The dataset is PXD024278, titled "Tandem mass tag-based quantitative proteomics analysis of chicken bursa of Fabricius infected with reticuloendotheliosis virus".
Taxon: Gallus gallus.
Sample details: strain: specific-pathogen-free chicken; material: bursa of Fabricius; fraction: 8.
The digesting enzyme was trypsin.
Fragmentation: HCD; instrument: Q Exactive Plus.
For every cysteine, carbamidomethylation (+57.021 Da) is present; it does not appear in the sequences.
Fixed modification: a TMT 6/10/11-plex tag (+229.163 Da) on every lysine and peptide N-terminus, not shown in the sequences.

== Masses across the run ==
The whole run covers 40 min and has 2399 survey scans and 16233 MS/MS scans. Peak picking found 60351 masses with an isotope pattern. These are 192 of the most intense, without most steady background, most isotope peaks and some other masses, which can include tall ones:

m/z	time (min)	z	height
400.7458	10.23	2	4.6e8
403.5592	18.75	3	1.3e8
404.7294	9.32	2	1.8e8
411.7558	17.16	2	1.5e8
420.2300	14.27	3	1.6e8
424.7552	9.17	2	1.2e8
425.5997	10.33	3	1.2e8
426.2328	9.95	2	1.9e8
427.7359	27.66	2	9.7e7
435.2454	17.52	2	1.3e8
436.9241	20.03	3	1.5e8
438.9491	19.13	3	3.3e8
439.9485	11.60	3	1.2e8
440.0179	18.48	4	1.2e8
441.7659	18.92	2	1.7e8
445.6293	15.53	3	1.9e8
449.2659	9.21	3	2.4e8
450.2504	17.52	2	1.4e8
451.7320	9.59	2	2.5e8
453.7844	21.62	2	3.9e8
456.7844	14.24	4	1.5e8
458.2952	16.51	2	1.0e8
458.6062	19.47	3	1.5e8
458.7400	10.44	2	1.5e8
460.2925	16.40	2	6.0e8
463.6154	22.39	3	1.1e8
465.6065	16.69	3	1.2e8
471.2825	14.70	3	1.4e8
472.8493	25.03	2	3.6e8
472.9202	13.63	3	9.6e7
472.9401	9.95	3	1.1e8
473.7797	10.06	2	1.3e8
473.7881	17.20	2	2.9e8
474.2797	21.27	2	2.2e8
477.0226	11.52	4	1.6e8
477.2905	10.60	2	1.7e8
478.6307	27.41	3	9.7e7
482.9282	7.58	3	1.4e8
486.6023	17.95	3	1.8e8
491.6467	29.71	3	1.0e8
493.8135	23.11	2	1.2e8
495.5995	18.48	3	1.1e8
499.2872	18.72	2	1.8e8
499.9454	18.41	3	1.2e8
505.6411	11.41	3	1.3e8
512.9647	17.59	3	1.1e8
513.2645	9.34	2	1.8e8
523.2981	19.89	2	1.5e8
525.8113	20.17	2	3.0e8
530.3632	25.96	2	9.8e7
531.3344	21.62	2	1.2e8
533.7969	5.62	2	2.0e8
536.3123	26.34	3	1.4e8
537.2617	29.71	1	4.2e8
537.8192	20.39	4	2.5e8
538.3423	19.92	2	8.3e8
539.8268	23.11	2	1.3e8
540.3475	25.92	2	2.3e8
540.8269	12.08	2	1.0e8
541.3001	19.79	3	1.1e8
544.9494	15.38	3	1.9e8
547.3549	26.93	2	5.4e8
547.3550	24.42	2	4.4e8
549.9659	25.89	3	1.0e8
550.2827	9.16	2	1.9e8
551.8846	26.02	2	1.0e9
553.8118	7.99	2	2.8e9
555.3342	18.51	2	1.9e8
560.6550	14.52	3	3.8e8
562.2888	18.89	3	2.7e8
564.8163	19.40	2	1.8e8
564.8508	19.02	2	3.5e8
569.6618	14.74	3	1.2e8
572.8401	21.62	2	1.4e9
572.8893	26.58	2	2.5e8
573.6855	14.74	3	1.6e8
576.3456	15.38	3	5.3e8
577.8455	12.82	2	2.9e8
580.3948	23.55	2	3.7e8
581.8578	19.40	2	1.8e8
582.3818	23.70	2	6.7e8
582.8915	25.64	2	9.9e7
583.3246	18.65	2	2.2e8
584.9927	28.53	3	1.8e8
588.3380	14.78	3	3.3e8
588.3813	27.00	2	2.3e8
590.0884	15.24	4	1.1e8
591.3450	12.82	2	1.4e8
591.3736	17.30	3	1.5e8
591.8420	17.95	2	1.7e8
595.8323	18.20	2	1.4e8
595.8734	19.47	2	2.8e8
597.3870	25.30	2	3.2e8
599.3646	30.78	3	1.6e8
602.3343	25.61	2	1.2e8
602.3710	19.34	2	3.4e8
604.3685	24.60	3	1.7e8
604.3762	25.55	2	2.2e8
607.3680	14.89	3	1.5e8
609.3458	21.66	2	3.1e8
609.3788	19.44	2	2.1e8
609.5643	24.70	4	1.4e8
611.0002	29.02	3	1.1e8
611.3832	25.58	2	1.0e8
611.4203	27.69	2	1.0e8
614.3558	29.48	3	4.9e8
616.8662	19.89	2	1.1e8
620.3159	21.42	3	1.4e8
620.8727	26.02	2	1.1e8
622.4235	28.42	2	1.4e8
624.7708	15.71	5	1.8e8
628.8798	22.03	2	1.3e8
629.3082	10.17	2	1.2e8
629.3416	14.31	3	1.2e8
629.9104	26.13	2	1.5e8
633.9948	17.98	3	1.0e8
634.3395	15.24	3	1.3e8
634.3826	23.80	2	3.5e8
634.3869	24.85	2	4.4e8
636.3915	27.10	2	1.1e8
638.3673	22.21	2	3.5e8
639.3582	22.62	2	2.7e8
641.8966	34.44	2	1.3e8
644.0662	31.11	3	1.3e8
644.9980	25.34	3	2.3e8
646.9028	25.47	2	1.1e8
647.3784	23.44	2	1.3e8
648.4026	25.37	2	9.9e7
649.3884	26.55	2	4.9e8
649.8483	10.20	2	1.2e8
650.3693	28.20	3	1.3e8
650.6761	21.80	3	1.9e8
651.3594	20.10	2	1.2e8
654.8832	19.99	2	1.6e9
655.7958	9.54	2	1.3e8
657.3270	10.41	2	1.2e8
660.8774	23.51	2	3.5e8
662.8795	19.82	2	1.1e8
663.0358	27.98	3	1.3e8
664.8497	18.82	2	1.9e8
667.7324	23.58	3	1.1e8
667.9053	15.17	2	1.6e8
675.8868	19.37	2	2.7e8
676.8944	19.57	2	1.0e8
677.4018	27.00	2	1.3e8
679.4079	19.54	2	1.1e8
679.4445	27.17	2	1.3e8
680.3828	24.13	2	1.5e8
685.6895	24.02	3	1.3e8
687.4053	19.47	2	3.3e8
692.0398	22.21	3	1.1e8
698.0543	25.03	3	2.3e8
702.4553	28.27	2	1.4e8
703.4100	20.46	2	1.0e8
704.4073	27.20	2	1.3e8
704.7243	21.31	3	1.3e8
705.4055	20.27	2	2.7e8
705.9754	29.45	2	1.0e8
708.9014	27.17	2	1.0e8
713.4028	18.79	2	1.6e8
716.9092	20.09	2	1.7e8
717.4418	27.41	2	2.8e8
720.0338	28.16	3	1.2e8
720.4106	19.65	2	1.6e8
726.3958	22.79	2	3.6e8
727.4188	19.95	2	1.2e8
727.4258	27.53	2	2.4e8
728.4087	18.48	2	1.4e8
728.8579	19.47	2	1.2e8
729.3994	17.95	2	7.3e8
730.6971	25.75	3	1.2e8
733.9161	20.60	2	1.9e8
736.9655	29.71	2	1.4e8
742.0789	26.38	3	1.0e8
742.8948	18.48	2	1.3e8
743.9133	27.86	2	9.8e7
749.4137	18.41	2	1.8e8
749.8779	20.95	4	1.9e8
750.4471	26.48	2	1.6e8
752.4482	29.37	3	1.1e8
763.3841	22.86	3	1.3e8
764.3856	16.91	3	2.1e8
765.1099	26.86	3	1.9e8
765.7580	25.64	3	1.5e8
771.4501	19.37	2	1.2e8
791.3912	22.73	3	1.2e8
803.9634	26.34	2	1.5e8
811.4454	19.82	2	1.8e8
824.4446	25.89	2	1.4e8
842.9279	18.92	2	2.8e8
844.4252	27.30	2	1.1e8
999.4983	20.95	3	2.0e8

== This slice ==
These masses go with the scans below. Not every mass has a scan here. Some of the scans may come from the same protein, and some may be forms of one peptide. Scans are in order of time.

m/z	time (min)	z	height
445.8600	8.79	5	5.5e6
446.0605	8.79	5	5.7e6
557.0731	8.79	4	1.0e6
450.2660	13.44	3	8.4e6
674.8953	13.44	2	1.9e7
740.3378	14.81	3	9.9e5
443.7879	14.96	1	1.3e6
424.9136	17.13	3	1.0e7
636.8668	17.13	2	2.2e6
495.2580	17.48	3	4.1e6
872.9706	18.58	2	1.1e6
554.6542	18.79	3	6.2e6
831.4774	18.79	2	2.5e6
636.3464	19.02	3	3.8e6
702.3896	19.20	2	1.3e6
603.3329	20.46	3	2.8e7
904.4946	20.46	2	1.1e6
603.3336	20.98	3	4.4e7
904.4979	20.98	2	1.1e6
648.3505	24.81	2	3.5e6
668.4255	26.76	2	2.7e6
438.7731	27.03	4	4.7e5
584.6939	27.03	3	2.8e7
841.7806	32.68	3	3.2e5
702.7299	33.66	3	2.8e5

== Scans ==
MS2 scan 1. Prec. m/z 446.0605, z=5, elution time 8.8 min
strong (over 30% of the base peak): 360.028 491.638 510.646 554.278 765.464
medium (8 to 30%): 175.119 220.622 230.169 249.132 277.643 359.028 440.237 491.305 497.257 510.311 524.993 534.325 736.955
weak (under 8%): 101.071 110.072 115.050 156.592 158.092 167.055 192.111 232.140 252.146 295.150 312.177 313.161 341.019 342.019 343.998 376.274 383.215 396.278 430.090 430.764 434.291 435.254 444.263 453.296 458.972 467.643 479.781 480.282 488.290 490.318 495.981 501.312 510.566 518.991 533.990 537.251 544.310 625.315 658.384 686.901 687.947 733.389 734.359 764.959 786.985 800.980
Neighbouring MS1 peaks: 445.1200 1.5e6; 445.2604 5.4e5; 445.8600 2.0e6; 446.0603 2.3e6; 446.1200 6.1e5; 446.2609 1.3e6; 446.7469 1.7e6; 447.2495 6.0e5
Matches: {"KKLEGGGDGAAGGGAHR as its M+1 isotope": "99%"}
From: H1.10 linker histone (H1-10, A0A1D5PKI0)
Matched peaks: immonium H (110.07); GG internal (115.05); y2²⁺ (156.59); y1-NH3 (158.09); y1 (175.12); y3²⁺ (192.11); y4²⁺ (220.62); whole tag (230.17); y5²⁺ (249.13); y6²⁺ (277.64); y2-NH3 (295.15); y2 (312.18); y7²⁺ (313.16); y3 (383.22); b4³⁺ (396.28); b6³⁺ (434.29); y4 (440.24); b7³⁺ (453.30); b8³⁺ (491.64); y5 (497.26); b9³⁺ (510.65); b10³⁺ (534.33); y6-NH3 (537.25); y6 (554.28); y7 (625.32); b8²⁺ (736.96); b9²⁺ (765.46); b10²⁺ (800.98)

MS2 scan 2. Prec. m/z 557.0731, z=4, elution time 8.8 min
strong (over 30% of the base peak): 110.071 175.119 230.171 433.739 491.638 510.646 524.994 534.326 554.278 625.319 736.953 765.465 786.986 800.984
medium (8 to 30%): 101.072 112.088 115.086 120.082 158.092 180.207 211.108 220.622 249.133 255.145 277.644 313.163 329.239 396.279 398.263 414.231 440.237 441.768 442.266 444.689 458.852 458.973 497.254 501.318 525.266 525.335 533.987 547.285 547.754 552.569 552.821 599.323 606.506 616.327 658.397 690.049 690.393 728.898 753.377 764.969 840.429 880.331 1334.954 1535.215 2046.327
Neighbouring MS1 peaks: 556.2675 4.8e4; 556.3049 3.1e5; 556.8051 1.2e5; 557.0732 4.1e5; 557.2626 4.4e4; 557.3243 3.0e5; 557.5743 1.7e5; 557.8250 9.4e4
Matches: {"KKLEGGGDGAAGGGAHR": "99%"}
From: H1.10 linker histone (H1-10, A0A1D5PKI0)
Matched peaks: immonium H (110.07); immonium R-NH3 (112.09); y1-NH3 (158.09); y1 (175.12); y4²⁺ (220.62); whole tag (230.17); y5²⁺ (249.13); y6²⁺ (277.64); y7²⁺ (313.16); b4³⁺ (396.28); y4 (440.24); b8³⁺ (491.64); y5 (497.25); b9³⁺ (510.65); b10³⁺ (534.33); precursor-H2O⁴⁺ (552.57); precursor-NH3⁴⁺ (552.82); y6 (554.28); y7 (625.32); b8²⁺ (736.95); y9 (753.38); b9²⁺ (765.47); b10²⁺ (800.98)

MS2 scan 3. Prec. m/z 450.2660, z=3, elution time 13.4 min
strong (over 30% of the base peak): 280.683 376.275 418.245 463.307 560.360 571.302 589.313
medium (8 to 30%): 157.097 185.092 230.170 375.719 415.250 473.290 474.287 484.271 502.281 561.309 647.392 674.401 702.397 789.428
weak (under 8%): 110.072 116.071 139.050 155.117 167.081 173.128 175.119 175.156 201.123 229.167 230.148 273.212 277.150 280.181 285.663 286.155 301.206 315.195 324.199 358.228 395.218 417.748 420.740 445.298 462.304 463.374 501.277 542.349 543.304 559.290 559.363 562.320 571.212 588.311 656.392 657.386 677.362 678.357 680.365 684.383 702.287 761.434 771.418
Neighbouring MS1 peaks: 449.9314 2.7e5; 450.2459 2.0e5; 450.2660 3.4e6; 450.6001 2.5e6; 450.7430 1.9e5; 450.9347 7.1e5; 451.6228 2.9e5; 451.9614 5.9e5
Matches: {"AGGSSLSPSK": "99%"}
From: H1.10 linker histone (H1-10, A0A1D5PKI0)
Matched peaks: SP-CO internal (157.10); SP-H2O internal (167.08); SL-CO internal (173.13); SP internal (185.09); SL internal (201.12); whole tag (230.17); a1 (273.21); y3²⁺ (280.68); b1 (301.21); y4-H2O²⁺ (315.20); y4²⁺ (324.20); b2 (358.23); y1 (376.28); b3 (415.25); y2-H2O (445.30); y2 (463.31); a4 (474.29); b4-H2O (484.27); b4 (502.28); y3-H2O (542.35); y3 (560.36); b5-H2O (571.30); b5 (589.31); y4 (647.39); a6 (674.40); b6-H2O (684.38); b6 (702.40); a7 (761.43); b7-H2O (771.42); b7 (789.43)

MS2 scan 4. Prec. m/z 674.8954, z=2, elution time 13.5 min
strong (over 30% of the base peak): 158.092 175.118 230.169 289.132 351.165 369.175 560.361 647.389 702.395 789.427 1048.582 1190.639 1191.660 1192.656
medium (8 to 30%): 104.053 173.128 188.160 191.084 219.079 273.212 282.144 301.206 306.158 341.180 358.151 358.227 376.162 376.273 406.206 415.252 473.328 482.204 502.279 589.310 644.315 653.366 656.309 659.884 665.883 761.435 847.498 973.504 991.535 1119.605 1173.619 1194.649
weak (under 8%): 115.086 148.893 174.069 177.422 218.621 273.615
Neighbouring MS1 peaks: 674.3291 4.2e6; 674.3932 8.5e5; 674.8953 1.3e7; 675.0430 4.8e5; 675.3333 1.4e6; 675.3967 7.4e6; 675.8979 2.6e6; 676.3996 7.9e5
Same neutral mass as scan 3, in a different charge state and at about the same time. The peaks in common include that scan's b3, b4, b5, b6, b7, y1, y3 and y4.
Matches: {"AGGSSLSPSK": "99%"}
From: H1.10 linker histone (H1-10, A0A1D5PKI0)
Matched peaks: whole tag (230.17); a1 (273.21); b1 (301.21); b2 (358.23); y1 (376.27); b3 (415.25); b4 (502.28); y3 (560.36); b5 (589.31); y4 (647.39); precursor-H2O²⁺ (665.88); b6 (702.40); a7 (761.44); b7 (789.43); y6 (847.50); b9 (973.50); y9 (1048.58)

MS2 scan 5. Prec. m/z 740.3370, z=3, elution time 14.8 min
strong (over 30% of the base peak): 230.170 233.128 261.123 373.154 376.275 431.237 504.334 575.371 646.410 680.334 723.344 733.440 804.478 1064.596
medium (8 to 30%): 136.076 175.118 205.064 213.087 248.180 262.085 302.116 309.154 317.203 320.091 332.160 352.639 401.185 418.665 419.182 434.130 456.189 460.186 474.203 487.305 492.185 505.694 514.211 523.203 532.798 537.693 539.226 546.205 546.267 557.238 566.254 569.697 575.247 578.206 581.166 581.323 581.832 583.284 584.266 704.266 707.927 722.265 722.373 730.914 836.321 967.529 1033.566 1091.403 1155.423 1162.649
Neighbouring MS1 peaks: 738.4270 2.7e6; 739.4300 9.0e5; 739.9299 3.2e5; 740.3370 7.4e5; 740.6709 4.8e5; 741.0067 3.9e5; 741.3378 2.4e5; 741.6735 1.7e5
Matches: unknown

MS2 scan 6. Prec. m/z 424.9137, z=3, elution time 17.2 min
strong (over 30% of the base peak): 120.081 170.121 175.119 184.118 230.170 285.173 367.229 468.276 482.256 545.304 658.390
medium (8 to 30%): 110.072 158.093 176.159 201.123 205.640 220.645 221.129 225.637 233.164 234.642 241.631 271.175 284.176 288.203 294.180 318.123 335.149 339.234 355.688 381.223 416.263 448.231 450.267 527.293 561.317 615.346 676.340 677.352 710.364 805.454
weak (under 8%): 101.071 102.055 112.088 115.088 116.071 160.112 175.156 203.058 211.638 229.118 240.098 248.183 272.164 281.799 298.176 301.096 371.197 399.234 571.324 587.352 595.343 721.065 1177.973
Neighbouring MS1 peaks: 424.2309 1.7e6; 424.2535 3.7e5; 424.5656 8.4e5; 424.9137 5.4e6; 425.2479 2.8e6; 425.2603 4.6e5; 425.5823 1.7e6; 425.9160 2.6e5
Matches: {"HTFIEQLR": "99%"}
From: Gasdermin A (GSDMA, A0A8V1A342)
Matched peaks: immonium Q (101.07); immonium E (102.06); immonium H (110.07); immonium R-NH3 (112.09); immonium F (120.08); y1-NH3 (158.09); y1 (175.12); b1²⁺ (184.12); b2-H2O²⁺ (225.64); whole tag (230.17); b2²⁺ (234.64); y2-NH3 (271.18); y2 (288.20); a1 (339.23); b1 (367.23); y3-NH3 (399.23); y3 (416.26); b2-H2O (450.27); b2 (468.28); y4-H2O (527.29); y4 (545.30); a3 (587.35); b3 (615.35); y5 (658.39); y6 (805.45)
Likely interfering peptide: HDLDLICR (3+, m/z 424.23): y2 (335.15); y3 (448.23); b2 (482.26); y4 (561.32); b3 (595.34); y5 (676.34); b4 (710.36)

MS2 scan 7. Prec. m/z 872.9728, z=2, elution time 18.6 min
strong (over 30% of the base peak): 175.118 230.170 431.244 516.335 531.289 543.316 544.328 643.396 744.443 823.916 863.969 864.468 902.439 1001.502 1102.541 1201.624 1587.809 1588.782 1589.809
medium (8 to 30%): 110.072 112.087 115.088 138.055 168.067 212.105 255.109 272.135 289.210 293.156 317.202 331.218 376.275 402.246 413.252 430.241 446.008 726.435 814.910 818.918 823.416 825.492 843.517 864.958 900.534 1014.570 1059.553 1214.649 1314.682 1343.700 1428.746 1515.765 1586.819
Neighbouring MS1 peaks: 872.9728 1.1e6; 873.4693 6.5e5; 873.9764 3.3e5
Matches: {"SNIVTVGNAEEINR": "99%"}
From: Utrophin (UTRN, A0A8V0XEV5)
Matched peaks: immonium R-NH3 (112.09); y1 (175.12); whole tag (230.17); y2-NH3 (272.14); a1 (289.21); b1 (317.20); y3 (402.25); b2 (431.24); a3 (516.34); y4 (531.29); b3 (544.33); b4 (643.40); b5-H2O (726.44); b5 (744.44); b6-H2O (825.49); b6 (843.52); precursor-H2O²⁺ (863.97); precursor-NH3²⁺ (864.47); b7 (900.53); y8 (902.44); y9 (1001.50); b8 (1014.57); y10 (1102.54); y11 (1201.62); b10 (1214.65); y12 (1314.68); b11 (1343.70); y13 (1428.75)

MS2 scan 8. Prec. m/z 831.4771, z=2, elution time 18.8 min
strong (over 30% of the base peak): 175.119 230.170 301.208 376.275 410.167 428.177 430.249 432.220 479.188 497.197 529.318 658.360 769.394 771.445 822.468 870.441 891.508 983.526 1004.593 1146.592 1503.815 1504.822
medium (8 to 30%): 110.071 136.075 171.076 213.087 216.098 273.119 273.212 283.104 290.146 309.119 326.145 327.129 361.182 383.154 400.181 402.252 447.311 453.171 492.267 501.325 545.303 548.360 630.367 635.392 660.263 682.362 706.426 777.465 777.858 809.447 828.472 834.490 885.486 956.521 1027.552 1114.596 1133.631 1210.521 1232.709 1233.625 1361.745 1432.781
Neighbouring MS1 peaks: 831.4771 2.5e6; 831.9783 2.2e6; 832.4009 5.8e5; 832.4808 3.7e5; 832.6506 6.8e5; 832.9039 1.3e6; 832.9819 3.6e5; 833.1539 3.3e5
Matches: {"AEVELGGAASTAK": "99%"}
From: Gasdermin A (GSDMA, A0A8V1A342)
Matched peaks: whole tag (230.17); a1 (273.21); b1 (301.21); y1 (376.28); a2 (402.25); b2 (430.25); y2 (447.31); a3 (501.33); b3 (529.32); y3 (548.36); a4 (630.37); y4 (635.39); b4 (658.36); y5 (706.43); b5 (771.45); y6 (777.47); precursor-H2O²⁺ (822.47); b6 (828.47); y7 (834.49); b7 (885.49); y8 (891.51); b8 (956.52); y9 (1004.59); b9 (1027.55); b10 (1114.60); y10 (1133.63); y11 (1232.71); y12 (1361.75)

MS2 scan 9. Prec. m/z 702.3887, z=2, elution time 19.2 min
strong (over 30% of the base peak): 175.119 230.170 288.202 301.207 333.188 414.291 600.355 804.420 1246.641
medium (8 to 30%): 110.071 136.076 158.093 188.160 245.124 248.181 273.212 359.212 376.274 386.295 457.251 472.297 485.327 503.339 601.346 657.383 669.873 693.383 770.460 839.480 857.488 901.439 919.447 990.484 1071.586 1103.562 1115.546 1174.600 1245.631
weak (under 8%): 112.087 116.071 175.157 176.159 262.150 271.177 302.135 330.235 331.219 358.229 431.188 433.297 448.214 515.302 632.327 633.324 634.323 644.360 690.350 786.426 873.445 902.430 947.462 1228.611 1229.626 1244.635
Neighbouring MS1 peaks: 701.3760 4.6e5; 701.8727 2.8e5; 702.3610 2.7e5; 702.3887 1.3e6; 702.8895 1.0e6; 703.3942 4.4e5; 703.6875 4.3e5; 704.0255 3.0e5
Matches: {"ALAN[Deamidated]GLSVDASR": "99%"}
From: Amyloid beta protein binding family B member 1 (APBB1, A0A8V0X653)
Matched peaks: immonium R-NH3 (112.09); y1-NH3 (158.09); y1 (175.12); whole tag (230.17); y2-NH3 (245.12); y2 (262.15); a1 (273.21); b1 (301.21); SVD internal (302.14); y3 (333.19); a2 (386.30); b2 (414.29); y4-NH3 (431.19); y4 (448.21); b3 (485.33); b4 (600.36); precursor-H2O²⁺ (693.38); b6 (770.46); y8 (804.42); b7-H2O (839.48); b7 (857.49); y9-H2O (901.44); y9 (919.45); y10 (990.48); b9 (1071.59); y11 (1103.56)

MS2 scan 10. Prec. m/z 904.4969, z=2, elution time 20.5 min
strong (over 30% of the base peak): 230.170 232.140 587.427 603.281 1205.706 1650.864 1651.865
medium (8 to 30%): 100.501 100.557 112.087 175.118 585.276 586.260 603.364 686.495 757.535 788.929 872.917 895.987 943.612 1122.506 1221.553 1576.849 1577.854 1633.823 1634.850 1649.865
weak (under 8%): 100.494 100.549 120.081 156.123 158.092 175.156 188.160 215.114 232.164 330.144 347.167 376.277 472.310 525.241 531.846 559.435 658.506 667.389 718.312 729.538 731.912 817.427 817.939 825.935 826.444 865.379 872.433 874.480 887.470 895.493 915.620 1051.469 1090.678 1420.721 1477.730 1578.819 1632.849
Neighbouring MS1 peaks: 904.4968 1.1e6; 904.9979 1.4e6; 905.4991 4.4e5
Matches: {"KVAWFDQQN[Deamidated]GR": "99%"}
From: H1.10 linker histone (H1-10, A0A1D5PKI0)
Matched peaks: immonium R-NH3 (112.09); immonium F (120.08); y1-NH3 (158.09); y1 (175.12); y2-NH3 (215.11); whole tag (230.17); y2 (232.14); y3-NH3 (330.14); y3 (347.17); a1 (559.44); y5-NH3 (586.26); b1 (587.43); y5 (603.28); b6²⁺ (603.36); a2 (658.51); b7²⁺ (667.39); b2 (686.50); y6 (718.31); a3 (729.54); b3 (757.54); b9²⁺ (788.93); y7 (865.38); precursor-H2O²⁺ (895.49); precursor-NH3²⁺ (895.99); a4 (915.62); b4 (943.61); y8 (1051.47); b5 (1090.68); y9 (1122.51); b6 (1205.71); y10 (1221.55); b9 (1576.85); b9 iso1 (1577.85)

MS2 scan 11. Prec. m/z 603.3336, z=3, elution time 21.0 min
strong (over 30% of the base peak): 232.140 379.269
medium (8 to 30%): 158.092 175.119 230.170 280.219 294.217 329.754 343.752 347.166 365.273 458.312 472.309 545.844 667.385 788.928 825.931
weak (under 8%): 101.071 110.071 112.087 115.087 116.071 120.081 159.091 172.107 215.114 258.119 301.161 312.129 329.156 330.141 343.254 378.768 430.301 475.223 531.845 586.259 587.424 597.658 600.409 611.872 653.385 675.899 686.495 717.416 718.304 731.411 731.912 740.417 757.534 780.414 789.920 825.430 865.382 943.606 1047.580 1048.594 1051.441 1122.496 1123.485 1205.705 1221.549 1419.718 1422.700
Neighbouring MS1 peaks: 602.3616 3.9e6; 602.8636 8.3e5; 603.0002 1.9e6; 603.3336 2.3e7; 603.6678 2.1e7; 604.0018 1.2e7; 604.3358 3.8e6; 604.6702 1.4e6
Same neutral mass as scan 10, in a different charge state and at about the same time. The peaks in common include scan 10's b7²⁺, b9²⁺, y1, y2, y3, y6, y7 and y9.
Matches: {"KVAWFDQQN[Deamidated]GR": "99%"}
From: H1.10 linker histone (H1-10, A0A1D5PKI0)
Matched peaks: immonium Q (101.07); immonium R-NH3 (112.09); immonium F (120.08); y1-NH3 (158.09); immonium W (159.09); y1 (175.12); y2-NH3 (215.11); whole tag (230.17); y2 (232.14); b1²⁺ (294.22); y3-H2O (329.16); y3-NH3 (330.14); b2²⁺ (343.75); y3 (347.17); b3²⁺ (379.27); b4²⁺ (472.31); y4 (475.22); b5²⁺ (545.84); y5-NH3 (586.26); b1 (587.42); precursor-NH3³⁺ (597.66); b7²⁺ (667.39); b2 (686.50); y6 (718.30); b8²⁺ (731.41); b8²⁺ iso1 (731.91); b3 (757.53); b9-NH3²⁺ (780.41); b9²⁺ (788.93); y7 (865.38); b4 (943.61); y9 (1122.50); b6 (1205.71)

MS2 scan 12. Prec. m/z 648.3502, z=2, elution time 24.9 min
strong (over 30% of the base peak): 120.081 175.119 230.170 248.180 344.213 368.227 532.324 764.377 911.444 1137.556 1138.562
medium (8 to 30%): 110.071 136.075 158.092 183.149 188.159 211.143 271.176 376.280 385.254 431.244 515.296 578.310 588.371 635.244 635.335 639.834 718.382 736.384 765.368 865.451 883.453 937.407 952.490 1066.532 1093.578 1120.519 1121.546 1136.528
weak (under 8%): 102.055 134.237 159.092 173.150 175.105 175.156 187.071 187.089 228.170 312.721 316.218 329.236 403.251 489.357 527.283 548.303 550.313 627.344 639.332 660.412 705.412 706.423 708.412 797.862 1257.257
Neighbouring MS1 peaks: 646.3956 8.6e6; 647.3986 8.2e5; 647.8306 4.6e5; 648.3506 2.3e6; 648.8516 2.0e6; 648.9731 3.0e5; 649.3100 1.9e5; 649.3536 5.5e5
Matches: {"NSFGEFPLR": "99%"}
From: SKI2 subunit of superkiller complex (SKIV2L, A0A8V0ZZI7)
Matched peaks: immonium E (102.06); immonium F (120.08); y1-NH3 (158.09); y1 (175.12); PL-CO internal (183.15); GE internal (187.07); PL internal (211.14); whole tag (230.17); y2-NH3 (271.18); a1 (316.22); b1 (344.21); y3-NH3 (368.23); y3 (385.25); a2 (403.25); b2 (431.24); y4-NH3 (515.30); y4 (532.32); a3 (550.31); b3 (578.31); b4 (635.34); precursor-NH3²⁺ (639.83); y6 (718.38); a5 (736.38); b5 (764.38); y7 (865.45); a6 (883.45); b6 (911.44); y8 (952.49)

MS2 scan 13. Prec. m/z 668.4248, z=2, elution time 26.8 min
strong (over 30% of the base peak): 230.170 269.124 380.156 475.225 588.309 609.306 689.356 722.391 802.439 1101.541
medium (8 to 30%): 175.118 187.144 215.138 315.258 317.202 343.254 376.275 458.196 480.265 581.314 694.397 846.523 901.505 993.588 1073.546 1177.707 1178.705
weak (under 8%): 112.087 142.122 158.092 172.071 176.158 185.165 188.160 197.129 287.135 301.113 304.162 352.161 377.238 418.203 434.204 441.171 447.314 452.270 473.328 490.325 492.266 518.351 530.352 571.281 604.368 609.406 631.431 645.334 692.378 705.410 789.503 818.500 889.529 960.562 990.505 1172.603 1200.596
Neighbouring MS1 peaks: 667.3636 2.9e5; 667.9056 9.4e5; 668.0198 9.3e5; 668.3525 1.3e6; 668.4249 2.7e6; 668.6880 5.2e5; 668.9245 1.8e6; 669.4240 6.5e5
Matches: {"IFGGTLAAK": "90%"}
From: Complement C1s (C1S, A0A8V0ZX35)
Matched peaks: whole tag (230.17); a1 (315.26); b1 (343.25); y1 (376.28); y2 (447.31); b2 (490.33); y3 (518.35); b4 (604.37); y4 (631.43); b5 (705.41); y6 (789.50); b6 (818.50); y7 (846.52); b7 (889.53); b8 (960.56); y8 (993.59)

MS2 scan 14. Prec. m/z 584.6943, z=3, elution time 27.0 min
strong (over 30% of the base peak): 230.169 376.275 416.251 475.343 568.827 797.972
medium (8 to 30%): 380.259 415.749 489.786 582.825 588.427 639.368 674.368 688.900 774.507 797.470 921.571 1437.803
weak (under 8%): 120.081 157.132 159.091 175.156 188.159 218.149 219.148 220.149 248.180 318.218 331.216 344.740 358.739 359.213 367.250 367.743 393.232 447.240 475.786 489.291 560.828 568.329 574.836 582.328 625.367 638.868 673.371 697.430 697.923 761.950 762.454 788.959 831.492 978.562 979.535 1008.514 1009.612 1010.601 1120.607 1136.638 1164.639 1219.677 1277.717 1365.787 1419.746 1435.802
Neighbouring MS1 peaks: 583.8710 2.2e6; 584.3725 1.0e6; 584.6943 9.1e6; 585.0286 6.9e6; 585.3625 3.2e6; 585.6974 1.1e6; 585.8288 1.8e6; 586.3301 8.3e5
Matches: {"EKDFWLVK": "99%"}
From: Cathepsin S (CTSS, A0A8V1AFH0)
Matched peaks: immonium F (120.08); immonium W (159.09); whole tag (230.17); a1 (331.22); b2²⁺ (358.74); b1 (359.21); y1 (376.28); b3²⁺ (416.25); FWL internal (447.24); y2 (475.34); b4²⁺ (489.79); b5²⁺ (582.83); y3 (588.43); b6²⁺ (639.37); b7²⁺ (688.90); y7²⁺ (697.43); y4 (774.51); b3 (831.49); y5 (921.57); b4 (978.56); b5 (1164.64); b6 (1277.72)

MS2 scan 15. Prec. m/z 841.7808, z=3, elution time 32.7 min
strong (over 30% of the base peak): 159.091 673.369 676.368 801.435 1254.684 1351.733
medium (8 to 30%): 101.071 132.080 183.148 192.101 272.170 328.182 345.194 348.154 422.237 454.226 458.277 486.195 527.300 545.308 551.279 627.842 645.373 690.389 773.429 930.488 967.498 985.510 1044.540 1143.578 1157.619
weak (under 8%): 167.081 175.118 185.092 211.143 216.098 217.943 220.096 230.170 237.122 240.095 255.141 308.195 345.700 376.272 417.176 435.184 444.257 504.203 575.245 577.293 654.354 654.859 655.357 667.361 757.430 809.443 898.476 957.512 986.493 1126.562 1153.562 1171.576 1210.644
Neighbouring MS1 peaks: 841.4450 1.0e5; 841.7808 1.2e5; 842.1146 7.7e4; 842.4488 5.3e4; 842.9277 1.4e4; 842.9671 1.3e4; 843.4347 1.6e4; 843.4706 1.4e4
Matches: {"DLSQQPSWPPLNEPLFATPR as its M+1 isotope": "99%"}
From: Polyamine-transporting ATPase 13A2 (ATP13A2, A0A8V0ZEA6)
Matched peaks: immonium Q (101.07); immonium W (159.09); PS-H2O internal (167.08); y1 (175.12); PL-CO internal (183.15); PS internal (185.09); PL internal (211.14); SQ internal (216.10); whole tag (230.17); y2-NH3 (255.14); y2 (272.17); PPL internal (308.20); b1 (345.19); PPLN internal (422.24); y4 (444.26); PLNE internal (454.23); b2 (458.28); b3-H2O (527.30); b3 (545.31); PPLNE internal (551.28); y11²⁺ (627.84); a4 (645.37); b4-H2O (655.36); y12-H2O²⁺ (667.36); b4 (673.37); y12²⁺ (676.37); a5 (773.43); b5 (801.44); b6 (898.48); y8 (930.49); a7 (957.51); b7-H2O (967.50); b7 (985.51); y9 (1044.54); b8-H2O (1153.56); y10 (1157.62); b8 (1171.58); y11 (1254.68); y12 (1351.73)

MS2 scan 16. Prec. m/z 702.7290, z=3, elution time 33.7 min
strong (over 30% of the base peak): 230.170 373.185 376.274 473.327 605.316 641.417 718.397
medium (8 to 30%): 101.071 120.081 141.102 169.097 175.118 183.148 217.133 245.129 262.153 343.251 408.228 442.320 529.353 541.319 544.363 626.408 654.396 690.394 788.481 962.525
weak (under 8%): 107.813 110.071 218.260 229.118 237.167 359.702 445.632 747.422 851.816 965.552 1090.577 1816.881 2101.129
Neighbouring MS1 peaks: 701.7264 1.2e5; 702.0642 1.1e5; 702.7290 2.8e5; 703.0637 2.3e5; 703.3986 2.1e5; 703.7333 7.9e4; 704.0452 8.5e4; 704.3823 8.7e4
Matches: {"M[Oxidation]VEIPFQVEFPAPK": "99%"}
From: Amyloid beta protein binding family B member 1 (APBB1, A0A8V0X653)
Matched peaks: immonium Q (101.07); immonium F (120.08); PA-CO internal (141.10); PA internal (169.10); PF-CO internal (217.13); VE internal (229.12); whole tag (230.17); y2²⁺ (237.17); PF internal (245.13); PFQ internal (373.19); y1 (376.27); y2 (473.33); b3-CH4SO (541.32); y3 (544.36); b3 (605.32); y4 (641.42); b4-CH4SO (654.40); b4 (718.40); y5 (788.48); b6 (962.53); b7 (1090.58)

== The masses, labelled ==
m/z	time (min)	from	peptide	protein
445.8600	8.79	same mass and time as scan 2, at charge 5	KKLEGGGDGAAGGGAHR	H1-10
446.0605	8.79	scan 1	KKLEGGGDGAAGGGAHR as its M+1 isotope	H1-10
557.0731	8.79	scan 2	KKLEGGGDGAAGGGAHR	H1-10
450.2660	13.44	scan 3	AGGSSLSPSK	H1-10
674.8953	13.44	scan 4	AGGSSLSPSK	H1-10
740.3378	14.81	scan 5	not assigned	-
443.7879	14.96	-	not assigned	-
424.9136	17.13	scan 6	HTFIEQLR	GSDMA
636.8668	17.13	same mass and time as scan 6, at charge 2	HTFIEQLR	GSDMA
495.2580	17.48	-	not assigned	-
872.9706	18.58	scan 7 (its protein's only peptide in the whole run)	SNIVTVGNAEEINR	UTRN (rests on one peptide)
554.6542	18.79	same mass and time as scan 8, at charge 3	AEVELGGAASTAK	GSDMA
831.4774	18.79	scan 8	AEVELGGAASTAK	GSDMA
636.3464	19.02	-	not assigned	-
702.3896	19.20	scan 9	ALAN[Deamidated]GLSVDASR	APBB1
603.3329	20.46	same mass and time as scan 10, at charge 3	KVAWFDQQN[Deamidated]GR	H1-10
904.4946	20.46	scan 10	KVAWFDQQN[Deamidated]GR	H1-10
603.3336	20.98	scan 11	KVAWFDQQN[Deamidated]GR	H1-10
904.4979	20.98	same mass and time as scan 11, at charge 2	KVAWFDQQN[Deamidated]GR	H1-10
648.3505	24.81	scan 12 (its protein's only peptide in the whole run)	NSFGEFPLR	SKIV2L (rests on one peptide)
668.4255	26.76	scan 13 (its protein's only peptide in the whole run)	IFGGTLAAK	C1S (rests on one peptide)
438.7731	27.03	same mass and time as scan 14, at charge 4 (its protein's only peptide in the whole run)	EKDFWLVK	CTSS (rests on one peptide)
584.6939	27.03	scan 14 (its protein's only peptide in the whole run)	EKDFWLVK	CTSS (rests on one peptide)
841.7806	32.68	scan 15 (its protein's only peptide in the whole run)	DLSQQPSWPPLNEPLFATPR as its M+1 isotope	ATP13A2 (rests on one peptide)
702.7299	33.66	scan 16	M[Oxidation]VEIPFQVEFPAPK	APBB1

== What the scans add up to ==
- Scans 1, 2, 3, 4, 10 and 11: 3 peptides of H1.10 linker histone (H1-10, A0A1D5PKI0). These scans cover residues 33-42, 84-94 and 127-143 of its 215 residues.
- Scans 6 and 8: 2 peptides of Gasdermin A (GSDMA, A0A8V1A342). These scans cover residues 200-212 and 241-248 of its 545 residues.
- Scans 9 and 16: 2 peptides of Amyloid beta protein binding family B member 1 (APBB1, A0A8V0X653). These scans cover residues 431-456 of its 630 residues.